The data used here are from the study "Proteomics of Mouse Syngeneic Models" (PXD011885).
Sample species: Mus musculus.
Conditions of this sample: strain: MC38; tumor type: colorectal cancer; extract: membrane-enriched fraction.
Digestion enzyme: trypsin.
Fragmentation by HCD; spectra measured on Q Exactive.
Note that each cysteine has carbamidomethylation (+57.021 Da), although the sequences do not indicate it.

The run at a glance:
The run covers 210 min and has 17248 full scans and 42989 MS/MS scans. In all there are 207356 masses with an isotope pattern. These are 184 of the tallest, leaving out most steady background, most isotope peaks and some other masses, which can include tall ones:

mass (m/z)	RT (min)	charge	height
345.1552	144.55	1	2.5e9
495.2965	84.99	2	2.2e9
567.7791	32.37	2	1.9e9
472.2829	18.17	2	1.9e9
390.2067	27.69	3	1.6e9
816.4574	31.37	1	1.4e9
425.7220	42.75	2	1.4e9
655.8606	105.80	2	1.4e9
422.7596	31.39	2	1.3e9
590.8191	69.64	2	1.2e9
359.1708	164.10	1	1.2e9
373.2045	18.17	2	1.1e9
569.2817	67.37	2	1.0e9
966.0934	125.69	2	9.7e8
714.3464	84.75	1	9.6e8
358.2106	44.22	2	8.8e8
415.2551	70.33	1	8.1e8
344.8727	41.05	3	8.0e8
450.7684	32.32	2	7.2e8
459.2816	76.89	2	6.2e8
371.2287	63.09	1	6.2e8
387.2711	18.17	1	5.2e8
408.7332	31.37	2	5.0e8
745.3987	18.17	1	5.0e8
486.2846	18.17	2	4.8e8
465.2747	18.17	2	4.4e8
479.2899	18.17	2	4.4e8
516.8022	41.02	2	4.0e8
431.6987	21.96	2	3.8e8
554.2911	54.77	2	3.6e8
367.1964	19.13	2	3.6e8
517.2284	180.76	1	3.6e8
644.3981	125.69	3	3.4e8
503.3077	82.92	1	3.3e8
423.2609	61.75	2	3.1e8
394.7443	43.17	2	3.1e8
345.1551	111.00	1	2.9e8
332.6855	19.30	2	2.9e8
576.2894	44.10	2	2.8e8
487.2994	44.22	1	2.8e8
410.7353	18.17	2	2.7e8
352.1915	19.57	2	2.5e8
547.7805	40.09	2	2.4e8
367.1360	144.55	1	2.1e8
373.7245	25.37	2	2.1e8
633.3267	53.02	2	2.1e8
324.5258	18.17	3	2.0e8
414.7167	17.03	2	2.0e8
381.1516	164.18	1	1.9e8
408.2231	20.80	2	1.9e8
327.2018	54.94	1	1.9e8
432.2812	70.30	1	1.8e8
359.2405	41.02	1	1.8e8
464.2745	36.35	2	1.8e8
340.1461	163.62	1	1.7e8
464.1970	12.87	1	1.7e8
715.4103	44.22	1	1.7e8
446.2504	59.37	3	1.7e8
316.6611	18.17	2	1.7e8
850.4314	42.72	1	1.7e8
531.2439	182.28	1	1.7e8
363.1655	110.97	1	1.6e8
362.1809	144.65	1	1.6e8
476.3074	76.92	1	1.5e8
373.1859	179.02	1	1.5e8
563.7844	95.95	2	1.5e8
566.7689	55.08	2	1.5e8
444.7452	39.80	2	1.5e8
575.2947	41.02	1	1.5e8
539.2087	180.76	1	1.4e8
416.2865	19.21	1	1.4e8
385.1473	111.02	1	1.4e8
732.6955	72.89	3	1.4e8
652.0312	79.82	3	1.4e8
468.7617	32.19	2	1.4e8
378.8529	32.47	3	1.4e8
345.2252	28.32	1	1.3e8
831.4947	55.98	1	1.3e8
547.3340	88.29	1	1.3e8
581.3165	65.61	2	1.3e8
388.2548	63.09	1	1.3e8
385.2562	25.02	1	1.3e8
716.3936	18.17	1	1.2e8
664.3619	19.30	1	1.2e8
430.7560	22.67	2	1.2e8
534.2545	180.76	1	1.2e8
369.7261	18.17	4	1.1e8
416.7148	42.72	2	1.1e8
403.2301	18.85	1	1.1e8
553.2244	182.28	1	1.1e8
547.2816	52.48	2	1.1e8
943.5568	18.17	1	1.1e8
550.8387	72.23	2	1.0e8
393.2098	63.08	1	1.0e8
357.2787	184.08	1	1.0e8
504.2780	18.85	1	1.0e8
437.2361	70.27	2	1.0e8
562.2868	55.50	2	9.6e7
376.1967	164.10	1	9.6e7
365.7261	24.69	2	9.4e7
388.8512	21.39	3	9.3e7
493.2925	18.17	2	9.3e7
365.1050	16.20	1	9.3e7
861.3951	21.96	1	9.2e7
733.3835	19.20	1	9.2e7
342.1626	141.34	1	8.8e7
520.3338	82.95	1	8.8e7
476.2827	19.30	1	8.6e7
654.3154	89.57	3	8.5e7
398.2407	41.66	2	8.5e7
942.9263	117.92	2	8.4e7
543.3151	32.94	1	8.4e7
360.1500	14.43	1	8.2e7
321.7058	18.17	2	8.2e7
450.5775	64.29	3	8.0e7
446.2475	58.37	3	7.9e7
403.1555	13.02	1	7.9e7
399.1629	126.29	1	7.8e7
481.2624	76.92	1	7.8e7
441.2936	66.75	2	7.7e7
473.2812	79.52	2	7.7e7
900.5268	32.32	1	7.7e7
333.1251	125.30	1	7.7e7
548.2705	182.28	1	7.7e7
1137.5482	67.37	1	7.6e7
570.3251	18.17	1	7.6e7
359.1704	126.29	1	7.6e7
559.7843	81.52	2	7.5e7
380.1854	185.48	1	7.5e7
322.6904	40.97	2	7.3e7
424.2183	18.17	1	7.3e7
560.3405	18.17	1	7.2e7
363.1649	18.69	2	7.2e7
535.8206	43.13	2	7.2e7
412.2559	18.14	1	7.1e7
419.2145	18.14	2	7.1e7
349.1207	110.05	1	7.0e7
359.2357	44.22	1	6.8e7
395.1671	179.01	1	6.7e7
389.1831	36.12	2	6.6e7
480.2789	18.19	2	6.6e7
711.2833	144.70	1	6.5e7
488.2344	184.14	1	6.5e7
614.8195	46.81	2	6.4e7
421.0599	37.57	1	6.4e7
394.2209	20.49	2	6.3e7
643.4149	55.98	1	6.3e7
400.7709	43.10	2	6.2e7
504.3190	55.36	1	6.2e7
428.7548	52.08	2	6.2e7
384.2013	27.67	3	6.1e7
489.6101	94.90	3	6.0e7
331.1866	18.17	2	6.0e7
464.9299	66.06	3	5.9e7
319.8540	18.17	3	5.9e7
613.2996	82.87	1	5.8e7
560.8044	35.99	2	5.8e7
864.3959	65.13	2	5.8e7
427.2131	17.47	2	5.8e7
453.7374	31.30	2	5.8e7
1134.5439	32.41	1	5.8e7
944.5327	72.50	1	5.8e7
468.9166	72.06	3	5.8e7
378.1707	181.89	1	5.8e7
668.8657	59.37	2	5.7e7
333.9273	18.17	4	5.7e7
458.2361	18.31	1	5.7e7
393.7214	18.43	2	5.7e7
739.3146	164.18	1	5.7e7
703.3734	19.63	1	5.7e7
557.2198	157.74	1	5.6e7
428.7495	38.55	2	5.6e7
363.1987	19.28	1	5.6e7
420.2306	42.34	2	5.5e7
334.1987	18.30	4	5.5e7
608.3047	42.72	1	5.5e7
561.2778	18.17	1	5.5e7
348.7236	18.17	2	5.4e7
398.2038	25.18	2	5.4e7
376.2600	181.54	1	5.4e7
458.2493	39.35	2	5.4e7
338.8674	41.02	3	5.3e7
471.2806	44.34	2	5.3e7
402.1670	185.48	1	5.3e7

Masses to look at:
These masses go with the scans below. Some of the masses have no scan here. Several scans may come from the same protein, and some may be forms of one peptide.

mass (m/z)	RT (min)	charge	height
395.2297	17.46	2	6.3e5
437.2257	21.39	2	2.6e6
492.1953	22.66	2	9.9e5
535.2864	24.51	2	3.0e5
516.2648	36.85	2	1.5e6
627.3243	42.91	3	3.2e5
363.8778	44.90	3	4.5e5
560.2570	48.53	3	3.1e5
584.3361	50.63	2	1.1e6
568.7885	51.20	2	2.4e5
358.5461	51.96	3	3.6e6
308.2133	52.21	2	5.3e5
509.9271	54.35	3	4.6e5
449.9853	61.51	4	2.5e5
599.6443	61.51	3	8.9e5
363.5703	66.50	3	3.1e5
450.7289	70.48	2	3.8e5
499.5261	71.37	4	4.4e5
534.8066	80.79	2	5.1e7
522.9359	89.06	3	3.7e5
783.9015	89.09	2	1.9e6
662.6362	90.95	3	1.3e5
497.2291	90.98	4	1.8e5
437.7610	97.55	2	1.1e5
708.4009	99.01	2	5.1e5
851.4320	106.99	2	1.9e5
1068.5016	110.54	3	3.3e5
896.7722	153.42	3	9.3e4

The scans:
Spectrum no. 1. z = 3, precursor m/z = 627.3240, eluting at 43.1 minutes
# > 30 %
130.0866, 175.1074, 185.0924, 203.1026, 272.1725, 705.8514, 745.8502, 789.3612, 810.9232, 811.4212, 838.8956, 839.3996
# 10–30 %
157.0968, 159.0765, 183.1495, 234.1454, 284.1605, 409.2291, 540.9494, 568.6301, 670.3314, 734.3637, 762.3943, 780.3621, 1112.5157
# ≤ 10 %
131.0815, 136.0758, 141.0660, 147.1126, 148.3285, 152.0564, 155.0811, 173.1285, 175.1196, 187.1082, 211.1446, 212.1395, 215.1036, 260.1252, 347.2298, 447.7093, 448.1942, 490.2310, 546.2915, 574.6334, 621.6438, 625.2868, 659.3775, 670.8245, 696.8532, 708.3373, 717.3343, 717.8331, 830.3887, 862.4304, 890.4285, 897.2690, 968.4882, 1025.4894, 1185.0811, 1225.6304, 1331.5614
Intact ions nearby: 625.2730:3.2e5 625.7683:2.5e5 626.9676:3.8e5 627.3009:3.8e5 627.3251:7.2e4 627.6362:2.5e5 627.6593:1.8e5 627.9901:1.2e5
ID: not identified
Some peaks fit a peptide that may have been co-isolated: TTVSGPSHSYQGSQDLSK (3+, m/z 626.97): y1 147.1126; b2 203.1026; y2 234.1454; y3 347.2298; y7 734.3637; y8 862.4304; y9 1025.4894; y10 1112.5157

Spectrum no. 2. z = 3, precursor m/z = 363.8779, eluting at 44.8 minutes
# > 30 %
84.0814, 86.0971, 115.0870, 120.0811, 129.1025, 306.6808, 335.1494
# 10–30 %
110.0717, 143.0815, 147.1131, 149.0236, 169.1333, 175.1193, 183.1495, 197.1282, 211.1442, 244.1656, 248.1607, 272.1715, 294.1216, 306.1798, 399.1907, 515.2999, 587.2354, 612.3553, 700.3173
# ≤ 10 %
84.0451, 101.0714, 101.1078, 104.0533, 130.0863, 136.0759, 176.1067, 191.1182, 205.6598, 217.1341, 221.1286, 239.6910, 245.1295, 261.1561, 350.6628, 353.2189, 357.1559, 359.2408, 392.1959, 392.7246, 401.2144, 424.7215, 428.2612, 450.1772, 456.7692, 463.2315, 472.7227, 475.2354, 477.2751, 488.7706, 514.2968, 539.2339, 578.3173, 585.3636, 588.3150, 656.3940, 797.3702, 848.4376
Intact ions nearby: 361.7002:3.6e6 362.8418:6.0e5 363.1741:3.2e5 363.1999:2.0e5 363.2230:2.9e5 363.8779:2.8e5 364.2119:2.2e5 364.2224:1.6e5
ID: IKPVLM[Oxidation]MNK
Assignment confidence: 0.90
Runners-up: IKPVLMM[Oxidation]NK (0.05)
The site of the modification is ambiguous.
From: Elongation factor 2 (Eef2, P58252)
Peak labels, assuming the first: y1 147.1131; y2 261.1561; y3 392.1959; y4 539.2339; y7 848.4376; y7²⁺ 424.7215; y8²⁺ 488.7706; y1-H2O 129.1025; y1-NH3 130.0863; y4-CH4SO 475.2354; y5-CH4SO 588.3150; y7-CH4SO²⁺ 392.7246; y8-CH4SO²⁺ 456.7692; b4-NH3²⁺ 211.1442; immonium K-NH3 84.0814; immonium L/I 86.0971; immonium K 101.1078; immonium M 104.0533
Further peaks fit a co-eluting peptide: AAFPLHDCR (3+, m/z 362.84): b2 143.0815; y1 175.1193; y2 335.1494; y3 450.1772; y4 587.2354; y5 700.3173; y6 797.3702

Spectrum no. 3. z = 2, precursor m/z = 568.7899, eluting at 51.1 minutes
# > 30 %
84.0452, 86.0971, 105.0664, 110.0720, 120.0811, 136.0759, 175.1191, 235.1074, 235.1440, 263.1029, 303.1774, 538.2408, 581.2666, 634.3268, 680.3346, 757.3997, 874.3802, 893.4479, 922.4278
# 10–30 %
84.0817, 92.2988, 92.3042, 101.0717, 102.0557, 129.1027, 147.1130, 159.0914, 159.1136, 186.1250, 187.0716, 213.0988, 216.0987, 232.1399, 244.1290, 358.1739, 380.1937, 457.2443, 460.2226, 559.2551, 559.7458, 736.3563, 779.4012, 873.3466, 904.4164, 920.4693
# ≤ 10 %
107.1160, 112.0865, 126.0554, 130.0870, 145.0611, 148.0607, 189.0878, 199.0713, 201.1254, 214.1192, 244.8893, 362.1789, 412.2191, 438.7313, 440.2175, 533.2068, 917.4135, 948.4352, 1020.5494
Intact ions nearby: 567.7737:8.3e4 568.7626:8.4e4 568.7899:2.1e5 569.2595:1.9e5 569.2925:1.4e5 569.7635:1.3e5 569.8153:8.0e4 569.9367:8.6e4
ID: SGVNVVYDQR
Assignment confidence: 0.99
From: Transformer-2 protein homolog alpha (Tra2a, Q6PFR5)
Peak labels: y1 175.1191; y2 303.1774; y4 581.2666; y5 680.3346; y6 779.4012; y7 893.4479; b2 145.0611; b3 244.1290; b4 358.1739; b5 457.2443; b5-NH3 440.2175; immonium Q-NH3 84.0452; immonium Q 101.0717; immonium R-NH3 112.0865; immonium Y 136.0759

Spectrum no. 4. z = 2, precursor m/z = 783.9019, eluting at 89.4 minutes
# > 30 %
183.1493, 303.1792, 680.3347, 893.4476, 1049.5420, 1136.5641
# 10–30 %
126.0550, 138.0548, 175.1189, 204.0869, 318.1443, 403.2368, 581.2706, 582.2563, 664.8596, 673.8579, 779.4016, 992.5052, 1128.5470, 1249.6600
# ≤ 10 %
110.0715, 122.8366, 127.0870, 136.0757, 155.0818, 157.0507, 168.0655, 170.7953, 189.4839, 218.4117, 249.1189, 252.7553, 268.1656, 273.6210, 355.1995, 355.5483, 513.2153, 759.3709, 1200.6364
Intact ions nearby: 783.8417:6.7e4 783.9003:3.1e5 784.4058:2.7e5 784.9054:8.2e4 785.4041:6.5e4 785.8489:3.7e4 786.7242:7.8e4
Against scan 3, the neutral mass is about 430.22 Da heavier. The peaks in common include that scan's y1, y2, y4, y5, y6 and y7.
ID: YGPLSGVNVVYDQR
Assignment confidence: 0.99
From: Transformer-2 protein homolog alpha (Tra2a, Q6PFR5)
Peak labels: y1 175.1189; y2 303.1792; y4 581.2706; y5 680.3347; y6 779.4016; y7 893.4476; y8 992.5052; y9 1049.5420; y10 1136.5641; y11 1249.6600; y12²⁺ 673.8579; b3 318.1443; y12-H2O²⁺ 664.8596; int GP-CO 127.0870; int GP 155.0818; int GPL 268.1656; int GPLS 355.1995; immonium Y 136.0757

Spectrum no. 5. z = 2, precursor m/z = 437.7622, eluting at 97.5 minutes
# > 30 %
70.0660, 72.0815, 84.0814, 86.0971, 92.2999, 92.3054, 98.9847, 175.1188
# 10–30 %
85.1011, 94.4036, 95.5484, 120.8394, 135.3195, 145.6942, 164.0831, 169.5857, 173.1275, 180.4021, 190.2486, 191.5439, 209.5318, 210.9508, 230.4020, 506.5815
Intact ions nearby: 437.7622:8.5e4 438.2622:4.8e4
ID: no reliable match

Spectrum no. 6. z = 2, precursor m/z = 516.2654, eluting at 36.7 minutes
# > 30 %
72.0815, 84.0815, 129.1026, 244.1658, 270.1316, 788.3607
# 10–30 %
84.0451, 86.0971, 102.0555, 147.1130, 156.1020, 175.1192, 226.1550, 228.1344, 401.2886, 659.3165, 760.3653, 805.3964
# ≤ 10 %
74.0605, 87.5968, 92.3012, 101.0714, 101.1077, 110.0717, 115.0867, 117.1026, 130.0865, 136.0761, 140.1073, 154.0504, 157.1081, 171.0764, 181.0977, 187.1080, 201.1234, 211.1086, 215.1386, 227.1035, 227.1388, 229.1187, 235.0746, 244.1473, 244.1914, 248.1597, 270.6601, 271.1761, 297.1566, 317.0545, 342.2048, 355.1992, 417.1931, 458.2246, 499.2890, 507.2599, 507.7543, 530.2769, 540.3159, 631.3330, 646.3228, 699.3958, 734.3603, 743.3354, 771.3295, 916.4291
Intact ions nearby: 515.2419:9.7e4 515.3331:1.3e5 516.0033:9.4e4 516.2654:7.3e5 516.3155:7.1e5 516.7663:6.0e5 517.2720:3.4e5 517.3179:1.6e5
ID: RMEIEEPK
Assignment confidence: 0.99
From: GTP-binding protein 4 (Gtpbp4, Q99ME9)
Peak labels: y1 147.1130; y2 244.1658; b3 417.1931; b4 530.2769; b5 659.3165; b6 788.3607; y1-H2O 129.1026; y1-NH3 130.0865; y2-H2O 226.1550; y2-NH3 227.1388; y3-H2O 355.1992; b6-NH3 771.3295; a6 760.3653; p-H2O²⁺ 507.2599; p-NH3²⁺ 507.7543; immonium E-H2O 84.0451; immonium K-NH3 84.0815; immonium L/I 86.0971; immonium K 101.1077; immonium E 102.0555

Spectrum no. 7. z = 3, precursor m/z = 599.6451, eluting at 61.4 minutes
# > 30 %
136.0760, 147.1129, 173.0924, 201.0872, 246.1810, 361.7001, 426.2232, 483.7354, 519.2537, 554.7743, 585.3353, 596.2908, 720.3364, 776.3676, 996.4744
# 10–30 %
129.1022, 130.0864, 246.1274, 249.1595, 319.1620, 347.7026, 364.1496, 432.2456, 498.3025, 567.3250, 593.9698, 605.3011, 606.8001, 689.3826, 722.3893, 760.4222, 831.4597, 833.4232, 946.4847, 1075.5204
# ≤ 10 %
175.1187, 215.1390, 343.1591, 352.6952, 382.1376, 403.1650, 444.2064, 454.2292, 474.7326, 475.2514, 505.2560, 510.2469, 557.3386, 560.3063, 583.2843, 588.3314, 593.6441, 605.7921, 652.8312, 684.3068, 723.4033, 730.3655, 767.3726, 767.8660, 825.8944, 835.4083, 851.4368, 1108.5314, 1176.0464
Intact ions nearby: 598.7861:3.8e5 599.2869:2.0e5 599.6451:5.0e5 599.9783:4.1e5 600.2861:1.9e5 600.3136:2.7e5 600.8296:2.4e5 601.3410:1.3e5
ID: RDLLSHEDAATLNDVK
Assignment confidence: 0.99
From: Calcium uniporter protein, mitochondrial (Mcu, Q3UMR5)
Peak labels: y1 147.1129; y2 246.1810; y4 475.2514; y5 588.3314; y6 689.3826; y7 760.4222; y8 831.4597; y9 946.4847; y10 1075.5204; y11²⁺ 606.8001; b4 498.3025; b5 585.3353; b6 722.3893; b6²⁺ 361.7001; b7 851.4368; b7²⁺ 426.2232; b8²⁺ 483.7354; b9²⁺ 519.2537; b10 1108.5314; b10²⁺ 554.7743; b11²⁺ 605.3011; b14²⁺ 776.3676; b15²⁺ 825.8944; y1-H2O 129.1022; y1-NH3 130.0864; b5-H2O 567.3250; b6-H2O²⁺ 352.6952; b7-H2O 833.4232; b8-H2O²⁺ 474.7326; b9-H2O²⁺ 510.2469; b11-H2O²⁺ 596.2908; b12-H2O²⁺ 652.8312; b14-H2O²⁺ 767.3726; b14-NH3²⁺ 767.8660; a5 557.3386; p-H2O³⁺ 593.6441; p-NH3³⁺ 593.9698; int AT 173.0924; int TL 215.1390; int LND 343.1591; int HED 382.1376; int TLND 444.2064
Further peaks fit a co-eluting peptide: AEYLCQIGDK (2+, m/z 598.79): b2 201.0872; y3 319.1620; b3 364.1496; y4 432.2456; y5 560.3063; y6 720.3364

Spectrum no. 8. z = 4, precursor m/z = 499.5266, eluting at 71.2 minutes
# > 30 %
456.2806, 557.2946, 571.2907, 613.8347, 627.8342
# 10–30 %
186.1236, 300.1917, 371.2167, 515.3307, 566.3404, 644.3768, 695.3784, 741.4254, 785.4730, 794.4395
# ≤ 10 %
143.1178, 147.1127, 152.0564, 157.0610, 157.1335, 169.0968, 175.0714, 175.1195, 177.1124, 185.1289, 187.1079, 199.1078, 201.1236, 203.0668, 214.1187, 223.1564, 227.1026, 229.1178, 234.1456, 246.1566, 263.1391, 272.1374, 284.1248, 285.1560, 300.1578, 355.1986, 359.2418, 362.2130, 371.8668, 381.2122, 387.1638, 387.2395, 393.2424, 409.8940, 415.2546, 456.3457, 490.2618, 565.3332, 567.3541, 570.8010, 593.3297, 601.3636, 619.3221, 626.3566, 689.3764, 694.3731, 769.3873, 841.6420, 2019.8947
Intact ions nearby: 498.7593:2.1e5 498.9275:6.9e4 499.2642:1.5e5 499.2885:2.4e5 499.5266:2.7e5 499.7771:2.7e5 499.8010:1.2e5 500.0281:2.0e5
ID: RDDKERPPFIPEGVIAR
Assignment confidence: 0.99
From: GTP-binding protein 4 (Gtpbp4, Q99ME9)
Peak labels: y1 175.1195; y2 246.1566; y3 359.2418; y5 515.3307; y6 644.3768; y7 741.4254; y7²⁺ 371.2167; b2 272.1374; b3 387.1638; b9²⁺ 571.2907; b10²⁺ 627.8342; b13²⁺ 769.3873; y6-H2O 626.3566; y7-H2O²⁺ 362.2130; b10-NH3²⁺ 619.3221; int PEG 284.1248

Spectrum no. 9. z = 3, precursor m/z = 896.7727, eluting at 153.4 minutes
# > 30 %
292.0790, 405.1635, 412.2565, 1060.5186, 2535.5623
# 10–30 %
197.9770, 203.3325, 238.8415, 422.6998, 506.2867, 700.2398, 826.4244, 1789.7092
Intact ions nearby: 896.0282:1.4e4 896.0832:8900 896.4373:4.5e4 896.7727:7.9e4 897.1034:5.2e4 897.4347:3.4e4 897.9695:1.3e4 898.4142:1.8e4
ID: CMLLPWAPADMLDLSFSTPEPPAK via the M+1 peak
Assignment confidence: 0.60
From: Tubulin--tyrosine ligase-like protein 12 (Ttll12, Q3UDE2), if the peptide is right
Peak labels: y4 412.2565; y8 826.4244; b2 292.0790; b3 405.1635

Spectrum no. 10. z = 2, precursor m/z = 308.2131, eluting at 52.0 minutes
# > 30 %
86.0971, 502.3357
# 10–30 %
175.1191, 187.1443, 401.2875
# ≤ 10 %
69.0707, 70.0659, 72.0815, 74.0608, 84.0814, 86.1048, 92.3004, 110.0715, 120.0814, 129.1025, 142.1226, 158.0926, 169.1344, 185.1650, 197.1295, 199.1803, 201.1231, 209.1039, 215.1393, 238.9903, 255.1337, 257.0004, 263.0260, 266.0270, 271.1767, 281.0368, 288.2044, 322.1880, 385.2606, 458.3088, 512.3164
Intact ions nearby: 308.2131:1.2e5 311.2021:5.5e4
ID: no peptide assigned

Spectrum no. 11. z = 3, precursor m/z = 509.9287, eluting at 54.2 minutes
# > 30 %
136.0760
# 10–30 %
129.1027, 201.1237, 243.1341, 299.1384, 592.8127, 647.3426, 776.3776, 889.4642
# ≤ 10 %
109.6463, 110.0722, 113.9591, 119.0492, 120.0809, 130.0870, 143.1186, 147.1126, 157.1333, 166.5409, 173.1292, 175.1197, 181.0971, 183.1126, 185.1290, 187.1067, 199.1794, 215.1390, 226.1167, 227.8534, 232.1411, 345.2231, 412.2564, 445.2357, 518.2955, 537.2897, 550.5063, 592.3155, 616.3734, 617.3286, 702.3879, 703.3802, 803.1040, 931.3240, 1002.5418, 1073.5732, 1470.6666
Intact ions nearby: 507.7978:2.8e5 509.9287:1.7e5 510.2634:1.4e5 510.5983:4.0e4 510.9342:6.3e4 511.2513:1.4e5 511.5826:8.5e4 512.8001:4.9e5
ID: YYQAILEENKEK
Assignment confidence: 0.99
From: Tubulin--tyrosine ligase-like protein 12 (Ttll12, Q3UDE2)
Peak labels: y1 147.1126; y4 518.2955; y5 647.3426; y6 776.3776; y7 889.4642; y7²⁺ 445.2357; y8 1002.5418; y9 1073.5732; y9²⁺ 537.2897; y1-H2O 129.1027; y1-NH3 130.0870; y10-H2O²⁺ 592.3155; y10-NH3²⁺ 592.8127; a2 299.1384; int AI-CO 157.1333; int AI 185.1290; int LE-CO 215.1390; int LE 243.1341; immonium Y 136.0760

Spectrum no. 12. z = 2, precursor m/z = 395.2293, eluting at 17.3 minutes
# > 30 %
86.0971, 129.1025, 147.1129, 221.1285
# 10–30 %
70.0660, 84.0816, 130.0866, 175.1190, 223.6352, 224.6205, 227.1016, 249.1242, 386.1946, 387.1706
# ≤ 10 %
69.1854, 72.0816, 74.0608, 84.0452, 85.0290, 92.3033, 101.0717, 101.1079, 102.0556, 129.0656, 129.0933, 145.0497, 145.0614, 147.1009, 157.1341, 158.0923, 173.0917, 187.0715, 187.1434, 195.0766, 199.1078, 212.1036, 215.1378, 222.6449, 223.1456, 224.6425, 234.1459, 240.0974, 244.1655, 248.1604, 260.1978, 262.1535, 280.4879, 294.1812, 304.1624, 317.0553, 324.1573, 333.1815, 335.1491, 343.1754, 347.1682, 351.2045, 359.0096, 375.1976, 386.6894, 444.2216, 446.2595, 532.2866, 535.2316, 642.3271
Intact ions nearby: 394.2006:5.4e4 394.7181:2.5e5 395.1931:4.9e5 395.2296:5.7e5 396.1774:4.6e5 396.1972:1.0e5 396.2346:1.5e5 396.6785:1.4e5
ID: unknown

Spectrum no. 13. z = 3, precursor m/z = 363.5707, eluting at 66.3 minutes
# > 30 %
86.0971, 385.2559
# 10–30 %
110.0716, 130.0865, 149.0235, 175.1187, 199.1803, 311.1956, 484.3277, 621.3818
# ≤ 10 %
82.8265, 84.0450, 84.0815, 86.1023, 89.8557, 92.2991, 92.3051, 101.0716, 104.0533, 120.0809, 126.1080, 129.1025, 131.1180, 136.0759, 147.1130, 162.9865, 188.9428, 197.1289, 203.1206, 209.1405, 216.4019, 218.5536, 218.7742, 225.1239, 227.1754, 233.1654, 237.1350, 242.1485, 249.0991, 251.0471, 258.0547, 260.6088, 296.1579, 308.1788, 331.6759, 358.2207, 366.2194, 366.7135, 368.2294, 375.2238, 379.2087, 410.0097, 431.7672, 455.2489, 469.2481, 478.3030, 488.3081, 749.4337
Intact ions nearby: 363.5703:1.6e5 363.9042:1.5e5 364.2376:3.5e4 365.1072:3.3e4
ID: LLLQHVPLR
Assignment confidence: 0.99
From: Testis-expressed protein 10 (Tex10, Q3URQ0)
Peak labels: y1 175.1187; y3 385.2559; y4 484.3277; y5 621.3818; y5²⁺ 311.1956; y6 749.4337; y6²⁺ 375.2238; y7²⁺ 431.7672; y8²⁺ 488.3081; b2 227.1754; y3-NH3 368.2294; y6-NH3²⁺ 366.7135; a2 199.1803; int VP 197.1289; int HV-CO 209.1405; int HV 237.1350; int LQ 242.1485; int LQH 379.2087; immonium Q-NH3 84.0450; immonium L/I 86.0971; immonium Q 101.0716; immonium H 110.0716

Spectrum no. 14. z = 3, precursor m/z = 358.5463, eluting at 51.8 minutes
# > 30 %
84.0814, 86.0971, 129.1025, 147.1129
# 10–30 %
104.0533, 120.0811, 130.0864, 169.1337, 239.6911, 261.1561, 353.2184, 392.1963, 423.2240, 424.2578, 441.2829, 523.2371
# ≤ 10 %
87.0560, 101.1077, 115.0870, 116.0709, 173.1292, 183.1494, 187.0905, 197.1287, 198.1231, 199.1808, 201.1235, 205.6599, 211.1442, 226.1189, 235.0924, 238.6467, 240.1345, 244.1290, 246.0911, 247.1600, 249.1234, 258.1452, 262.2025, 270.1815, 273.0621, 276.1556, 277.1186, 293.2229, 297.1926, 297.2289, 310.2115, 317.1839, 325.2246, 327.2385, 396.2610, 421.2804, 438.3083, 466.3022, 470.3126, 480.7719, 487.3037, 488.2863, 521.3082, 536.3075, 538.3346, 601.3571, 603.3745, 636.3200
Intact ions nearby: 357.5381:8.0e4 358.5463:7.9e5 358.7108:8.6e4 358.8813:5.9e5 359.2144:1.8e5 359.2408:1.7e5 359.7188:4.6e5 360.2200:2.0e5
Compared with scan 2, this peptide measures about 15.99 Da lighter. The peaks in common include scan 2's y1, y2 and y3. Shifted by that mass, divided by the ion's charge: scan 2's y4 to 523.2371, y8²⁺ to 480.7719.
ID: IKPVLMMNK
Assignment confidence: 0.99
From: Elongation factor 2 (Eef2, P58252)
Peak labels: y1 147.1129; y2 261.1561; y3 392.1963; y4 523.2371; y5 636.3200; y8²⁺ 480.7719; b4 438.3083; y1-H2O 129.1025; y1-NH3 130.0864; y2-NH3 244.1290; b4-NH3 421.2804; b4-NH3²⁺ 211.1442; int PVL 310.2115; int KPV 325.2246; immonium K-NH3 84.0814; immonium L/I 86.0971; immonium N 87.0560; immonium K 101.1077; immonium M 104.0533

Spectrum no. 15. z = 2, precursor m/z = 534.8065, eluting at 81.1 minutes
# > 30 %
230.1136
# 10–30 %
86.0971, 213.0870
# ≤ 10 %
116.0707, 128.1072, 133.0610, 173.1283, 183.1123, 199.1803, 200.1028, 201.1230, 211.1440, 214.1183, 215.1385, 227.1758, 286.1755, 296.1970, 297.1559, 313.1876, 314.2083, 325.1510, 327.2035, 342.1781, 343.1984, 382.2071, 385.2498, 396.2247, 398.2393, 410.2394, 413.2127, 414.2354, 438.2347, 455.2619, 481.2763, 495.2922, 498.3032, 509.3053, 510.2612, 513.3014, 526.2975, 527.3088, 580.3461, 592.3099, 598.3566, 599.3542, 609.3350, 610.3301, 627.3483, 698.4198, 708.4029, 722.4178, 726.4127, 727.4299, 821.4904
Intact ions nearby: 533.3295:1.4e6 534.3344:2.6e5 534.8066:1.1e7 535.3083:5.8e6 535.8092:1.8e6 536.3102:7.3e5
ID: TQVIEHITK
Assignment confidence: 0.75
Runners-up: TQIVEHITK (0.15)
The peaks leave doubt about the order of one residue pair.
From: Transcription factor HIVEP3 (Hivep3, A2A884), if the peptide is right
Peak labels, assuming the first: y4 498.3032; y5 627.3483; b2 230.1136; y4-NH3 481.2763; y5-H2O 609.3350; y5-NH3 610.3301; y6-H2O 722.4178; y7-H2O 821.4904; b2-NH3 213.0870; p-NH3²⁺ 526.2975; int IT 215.1385; immonium L/I 86.0971

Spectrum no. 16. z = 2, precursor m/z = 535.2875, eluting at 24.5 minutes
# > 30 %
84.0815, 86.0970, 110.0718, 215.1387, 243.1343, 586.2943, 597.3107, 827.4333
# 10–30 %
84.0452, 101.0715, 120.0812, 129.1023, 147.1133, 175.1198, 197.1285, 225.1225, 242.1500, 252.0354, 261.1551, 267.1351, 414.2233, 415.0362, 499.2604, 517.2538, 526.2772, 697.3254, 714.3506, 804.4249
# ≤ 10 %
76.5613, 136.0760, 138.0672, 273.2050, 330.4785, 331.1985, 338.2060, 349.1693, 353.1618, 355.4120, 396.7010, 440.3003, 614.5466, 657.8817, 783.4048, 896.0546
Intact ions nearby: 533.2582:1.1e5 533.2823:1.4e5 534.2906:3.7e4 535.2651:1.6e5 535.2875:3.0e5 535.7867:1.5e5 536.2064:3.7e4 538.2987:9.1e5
ID: ELLQSTHNK
Assignment confidence: 0.99
From: Small ribosomal subunit protein mS29 (Dap3, Q9ER88)
Peak labels: y1 147.1133; y2 261.1551; y4 499.2604; y5 586.2943; y6 714.3506; y7 827.4333; y7²⁺ 414.2233; b2 243.1343; y1-H2O 129.1023; y6-NH3 697.3254; y6-NH3²⁺ 349.1693; b2-H2O 225.1225; b3-H2O 338.2060; b7-NH3²⁺ 396.7010; a2 215.1387; p-H2O²⁺ 526.2772; int LQ 242.1500; immonium E-H2O 84.0452; immonium K-NH3 84.0815; immonium L/I 86.0970; immonium Q 101.0715; immonium H 110.0718

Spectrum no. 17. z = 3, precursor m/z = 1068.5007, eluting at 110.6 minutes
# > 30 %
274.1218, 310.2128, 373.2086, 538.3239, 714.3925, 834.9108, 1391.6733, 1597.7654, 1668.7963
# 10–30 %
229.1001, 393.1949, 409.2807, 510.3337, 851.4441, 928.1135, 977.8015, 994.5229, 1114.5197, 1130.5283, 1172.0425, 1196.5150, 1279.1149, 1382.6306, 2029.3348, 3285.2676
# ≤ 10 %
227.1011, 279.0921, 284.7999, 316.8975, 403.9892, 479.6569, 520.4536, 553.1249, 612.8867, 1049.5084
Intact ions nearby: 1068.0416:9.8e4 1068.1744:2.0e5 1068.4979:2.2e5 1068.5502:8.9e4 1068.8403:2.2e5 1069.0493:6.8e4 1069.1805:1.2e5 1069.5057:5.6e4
ID: AAMFPETLDEGMQ[Deamidated]IPSTQFDAAHPTNVQR
Assignment confidence: 0.70
From: Catenin beta-1 (Ctnnb1, Q02248), if the peptide is right
Peak labels: y6 714.3925; y7 851.4441; y15 1668.7963; y15²⁺ 834.9108; y20²⁺ 1114.5197; y21²⁺ 1172.0425; y23²⁺ 1279.1149; b3 274.1218

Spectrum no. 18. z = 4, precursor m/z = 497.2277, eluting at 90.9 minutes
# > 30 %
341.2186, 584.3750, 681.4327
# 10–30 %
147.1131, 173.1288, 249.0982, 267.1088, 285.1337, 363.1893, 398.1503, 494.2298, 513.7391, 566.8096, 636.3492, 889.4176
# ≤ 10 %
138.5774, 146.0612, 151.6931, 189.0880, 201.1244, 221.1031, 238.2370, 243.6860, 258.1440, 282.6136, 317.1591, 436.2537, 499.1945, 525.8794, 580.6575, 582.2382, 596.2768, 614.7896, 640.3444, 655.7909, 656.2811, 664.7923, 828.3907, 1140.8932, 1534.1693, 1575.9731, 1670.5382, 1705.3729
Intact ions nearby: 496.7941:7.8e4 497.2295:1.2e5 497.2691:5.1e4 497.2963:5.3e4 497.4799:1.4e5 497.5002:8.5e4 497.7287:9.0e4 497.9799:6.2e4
ID: EHMTTNVFHFTFMSEK
Assignment confidence: 0.99
From: Acyl-coenzyme A thioesterase 9, mitochondrial (Acot9, Q9R0X4) (or a close relative)
Peak labels: y1 147.1131; y3 363.1893; y4 494.2298; y7 889.4176; y8²⁺ 513.7391; b2 267.1088; b3 398.1503; b4 499.1945; y2-H2O 258.1440; b2-H2O 249.0982; b5-H2O 582.2382; b11-NH3²⁺ 664.7923

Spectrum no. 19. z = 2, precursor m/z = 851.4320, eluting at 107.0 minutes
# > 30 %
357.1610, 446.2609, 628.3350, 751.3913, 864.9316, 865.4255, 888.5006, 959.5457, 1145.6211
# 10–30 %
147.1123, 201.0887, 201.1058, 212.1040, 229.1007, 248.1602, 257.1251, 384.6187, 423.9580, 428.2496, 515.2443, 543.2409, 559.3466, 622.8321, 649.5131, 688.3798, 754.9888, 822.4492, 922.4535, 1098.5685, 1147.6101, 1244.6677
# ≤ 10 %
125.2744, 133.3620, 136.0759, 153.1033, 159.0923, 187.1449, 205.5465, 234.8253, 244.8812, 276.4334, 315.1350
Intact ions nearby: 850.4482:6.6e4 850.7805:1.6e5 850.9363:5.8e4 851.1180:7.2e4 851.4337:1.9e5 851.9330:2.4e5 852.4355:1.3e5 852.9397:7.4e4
ID: AEPMQWASLELPTTK
Assignment confidence: 0.99
From: Cysteine and histidine-rich domain-containing protein 1 (Chordc1, Q9D1P4)
Peak labels: y1 147.1123; y2 248.1602; y4 446.2609; y5 559.3466; y6 688.3798; y8 888.5006; y9 959.5457; y10 1145.6211; y13²⁺ 751.3913; b2 201.0887; y4-H2O 428.2496; y11-H2O²⁺ 628.3350; int PM-CO 201.1058; int PM 229.1007; int PMQ 357.1610; int PMQW 543.2409; immonium W 159.0923

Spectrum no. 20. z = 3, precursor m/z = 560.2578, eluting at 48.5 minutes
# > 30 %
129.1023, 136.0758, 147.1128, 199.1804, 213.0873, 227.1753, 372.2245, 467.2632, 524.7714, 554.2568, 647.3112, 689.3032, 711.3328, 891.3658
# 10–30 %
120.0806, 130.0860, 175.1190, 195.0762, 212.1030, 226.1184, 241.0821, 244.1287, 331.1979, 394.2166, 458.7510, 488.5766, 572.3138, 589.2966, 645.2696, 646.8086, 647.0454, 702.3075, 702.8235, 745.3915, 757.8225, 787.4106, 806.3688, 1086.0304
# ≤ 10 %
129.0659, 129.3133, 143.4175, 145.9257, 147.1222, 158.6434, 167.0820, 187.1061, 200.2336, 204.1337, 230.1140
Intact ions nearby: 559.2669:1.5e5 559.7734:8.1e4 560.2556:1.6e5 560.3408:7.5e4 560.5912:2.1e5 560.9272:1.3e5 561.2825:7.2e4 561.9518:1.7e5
ID: QEEDEDYRELPQK
Assignment confidence: 0.99
From: Zinc finger protein 512 (Znf512, Q69Z99)
Peak labels: y1 147.1128; y3 372.2245; y7²⁺ 467.2632; y8²⁺ 524.7714; y9²⁺ 589.2966; y10²⁺ 646.8086; y11²⁺ 711.3328; y1-H2O 129.1023; y1-NH3 130.0860; y7-NH3²⁺ 458.7510; y11-NH3²⁺ 702.8235; b2-NH3 241.0821; b10-H2O²⁺ 645.2696; b12-H2O²⁺ 757.8225; a2 230.1140; p-H2O³⁺ 554.2568; int PQ 226.1184; immonium Y 136.0758

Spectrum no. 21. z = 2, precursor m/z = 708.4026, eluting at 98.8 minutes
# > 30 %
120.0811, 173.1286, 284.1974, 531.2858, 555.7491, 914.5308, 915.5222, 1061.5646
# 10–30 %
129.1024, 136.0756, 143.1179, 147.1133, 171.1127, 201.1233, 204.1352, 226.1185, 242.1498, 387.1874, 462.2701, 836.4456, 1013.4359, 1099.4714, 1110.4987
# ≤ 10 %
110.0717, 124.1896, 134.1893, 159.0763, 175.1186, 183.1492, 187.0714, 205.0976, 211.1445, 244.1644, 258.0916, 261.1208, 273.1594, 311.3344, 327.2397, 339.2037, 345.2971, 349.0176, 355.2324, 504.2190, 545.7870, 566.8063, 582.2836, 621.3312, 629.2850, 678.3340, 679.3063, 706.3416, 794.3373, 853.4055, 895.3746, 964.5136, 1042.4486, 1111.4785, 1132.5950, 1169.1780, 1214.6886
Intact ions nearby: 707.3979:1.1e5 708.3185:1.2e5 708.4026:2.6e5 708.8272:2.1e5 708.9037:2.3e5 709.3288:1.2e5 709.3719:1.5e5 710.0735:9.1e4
ID: LGLAPQIQDLYGK
Assignment confidence: 0.99
From: Ras GTPase-activating-like protein IQGAP1 (Iqgap1, Q9JKF1)
Peak labels: y1 147.1133; y2 204.1352; y7 836.4456; y8 964.5136; y9 1061.5646; y9²⁺ 531.2858; y10 1132.5950; y10²⁺ 566.8063; b2 171.1127; b3 284.1974; b4 355.2324; y1-H2O 129.1024; y4-H2O 462.2701; y6-NH3 706.3416; a2 143.1179; a4 327.2397; int GLA 242.1498; int PQI 339.2037; immonium Y 136.0756

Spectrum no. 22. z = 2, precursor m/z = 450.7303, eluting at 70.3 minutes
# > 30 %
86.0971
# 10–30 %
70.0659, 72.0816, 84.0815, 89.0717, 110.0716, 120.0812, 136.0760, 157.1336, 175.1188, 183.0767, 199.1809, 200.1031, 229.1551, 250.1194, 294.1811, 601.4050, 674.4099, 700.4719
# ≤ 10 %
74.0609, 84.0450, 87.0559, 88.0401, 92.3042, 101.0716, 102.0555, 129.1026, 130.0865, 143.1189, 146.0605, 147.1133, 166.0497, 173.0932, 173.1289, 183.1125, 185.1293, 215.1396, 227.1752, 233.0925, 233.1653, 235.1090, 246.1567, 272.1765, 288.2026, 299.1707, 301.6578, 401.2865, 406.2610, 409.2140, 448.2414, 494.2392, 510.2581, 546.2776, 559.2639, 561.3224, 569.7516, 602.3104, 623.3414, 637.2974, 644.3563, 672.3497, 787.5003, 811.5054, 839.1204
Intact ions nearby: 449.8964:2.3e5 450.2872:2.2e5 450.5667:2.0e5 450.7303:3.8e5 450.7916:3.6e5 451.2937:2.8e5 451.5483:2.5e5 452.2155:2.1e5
ID: NYLTDFK
Assignment confidence: 0.85
From: Testis-expressed protein 10 (Tex10, Q3URQ0)
Peak labels: y1 147.1133; y2 294.1811; y3 409.2140; y4 510.2581; y5 623.3414; y1-H2O 129.1026; y1-NH3 130.0865; a1 87.0559; a2 250.1194; immonium T 74.0609; immonium K-NH3 84.0815; immonium L/I 86.0971; immonium D 88.0401; immonium F 120.0812; immonium Y 136.0760

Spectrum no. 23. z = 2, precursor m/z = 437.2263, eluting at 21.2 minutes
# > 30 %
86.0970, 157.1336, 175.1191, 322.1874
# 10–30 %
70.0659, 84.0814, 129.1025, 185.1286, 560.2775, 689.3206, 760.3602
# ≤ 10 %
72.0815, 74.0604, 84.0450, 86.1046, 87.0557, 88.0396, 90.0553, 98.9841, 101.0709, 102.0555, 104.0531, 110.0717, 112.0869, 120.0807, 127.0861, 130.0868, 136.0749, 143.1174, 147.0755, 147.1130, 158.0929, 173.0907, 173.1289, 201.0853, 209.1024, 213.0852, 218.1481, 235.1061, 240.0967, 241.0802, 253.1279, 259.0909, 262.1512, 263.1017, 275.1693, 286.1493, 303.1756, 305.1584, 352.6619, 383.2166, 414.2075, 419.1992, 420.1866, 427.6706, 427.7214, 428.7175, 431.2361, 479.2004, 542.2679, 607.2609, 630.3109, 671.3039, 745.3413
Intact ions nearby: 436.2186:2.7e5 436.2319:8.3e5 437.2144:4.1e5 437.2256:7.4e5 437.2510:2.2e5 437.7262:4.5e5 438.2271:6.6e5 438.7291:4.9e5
ID: LAEEQQR
Assignment confidence: 0.85
Runners-up: IAEEQQR (0.15)
I/L variants: identical fragment masses.
From: Nucleolar transcription factor 1 (Ubtf, P25976) (or a close relative)
Peak labels, assuming the first: y1 175.1191; y2 303.1756; y3 431.2361; y4 560.2775; y5 689.3206; y6 760.3602; b2 185.1286; y1-NH3 158.0929; y2-NH3 286.1493; y3-NH3 414.2075; y4-H2O 542.2679; y5-H2O 671.3039; a2 157.1336; int AE-CO 173.0907; int AE 201.0853; int EE-H2O 241.0802; int EE 259.0909; immonium E-H2O 84.0450; immonium L/I 86.0970; immonium Q 101.0709; immonium E 102.0555; immonium R-NH3 112.0869

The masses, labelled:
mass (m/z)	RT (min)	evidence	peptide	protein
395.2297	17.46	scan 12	unassigned	-
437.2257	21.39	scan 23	LAEEQQR	Ubtf (or a close relative)
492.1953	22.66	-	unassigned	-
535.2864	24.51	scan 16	ELLQSTHNK	Dap3
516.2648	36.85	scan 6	RMEIEEPK	Gtpbp4
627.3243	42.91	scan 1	unassigned	-
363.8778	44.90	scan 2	IKPVLM[Oxidation]MNK (site uncertain)	Eef2
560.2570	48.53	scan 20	QEEDEDYRELPQK	Znf512
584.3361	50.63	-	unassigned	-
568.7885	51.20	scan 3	SGVNVVYDQR	Tra2a
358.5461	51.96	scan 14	IKPVLMMNK	Eef2
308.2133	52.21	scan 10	unassigned	-
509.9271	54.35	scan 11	YYQAILEENKEK	Ttll12
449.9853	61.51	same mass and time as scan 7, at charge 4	RDLLSHEDAATLNDVK	Mcu
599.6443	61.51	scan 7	RDLLSHEDAATLNDVK	Mcu
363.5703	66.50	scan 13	LLLQHVPLR	Tex10
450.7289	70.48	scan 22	NYLTDFK	Tex10
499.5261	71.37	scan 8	RDDKERPPFIPEGVIAR	Gtpbp4
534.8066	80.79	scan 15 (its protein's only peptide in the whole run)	TQVIEHITK (uncertain)	Hivep3, if the peptide is right (rests on one peptide)
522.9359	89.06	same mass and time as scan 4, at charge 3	YGPLSGVNVVYDQR	Tra2a
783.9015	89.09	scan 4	YGPLSGVNVVYDQR	Tra2a
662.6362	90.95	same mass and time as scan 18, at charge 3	EHMTTNVFHFTFMSEK	Acot9 (or a close relative)
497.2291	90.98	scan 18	EHMTTNVFHFTFMSEK	Acot9 (or a close relative)
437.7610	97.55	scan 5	unassigned	-
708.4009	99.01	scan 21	LGLAPQIQDLYGK	Iqgap1
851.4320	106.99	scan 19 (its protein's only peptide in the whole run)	AEPMQWASLELPTTK	Chordc1 (rests on one peptide)
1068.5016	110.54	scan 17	AAMFPETLDEGMQ[Deamidated]IPSTQFDAAHPTNVQR (uncertain)	Ctnnb1, if the peptide is right
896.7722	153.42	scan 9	CMLLPWAPADMLDLSFSTPEPPAK via the M+1 peak (uncertain)	Ttll12, if the peptide is right

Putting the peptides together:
- Scans 3 and 4: 2 peptides of Transformer-2 protein homolog alpha (Tra2a, Q6PFR5). These scans cover residues 140-153 of its 281 residues.
- Scans 6 and 8: 2 peptides of GTP-binding protein 4 (Gtpbp4, Q99ME9). These scans cover residues 368-384 and 387-394 of its 634 residues.
- Scans 13 and 22: 2 peptides of Testis-expressed protein 10 (Tex10, Q3URQ0). These scans cover residues 385-391 and 865-873 of its 928 residues.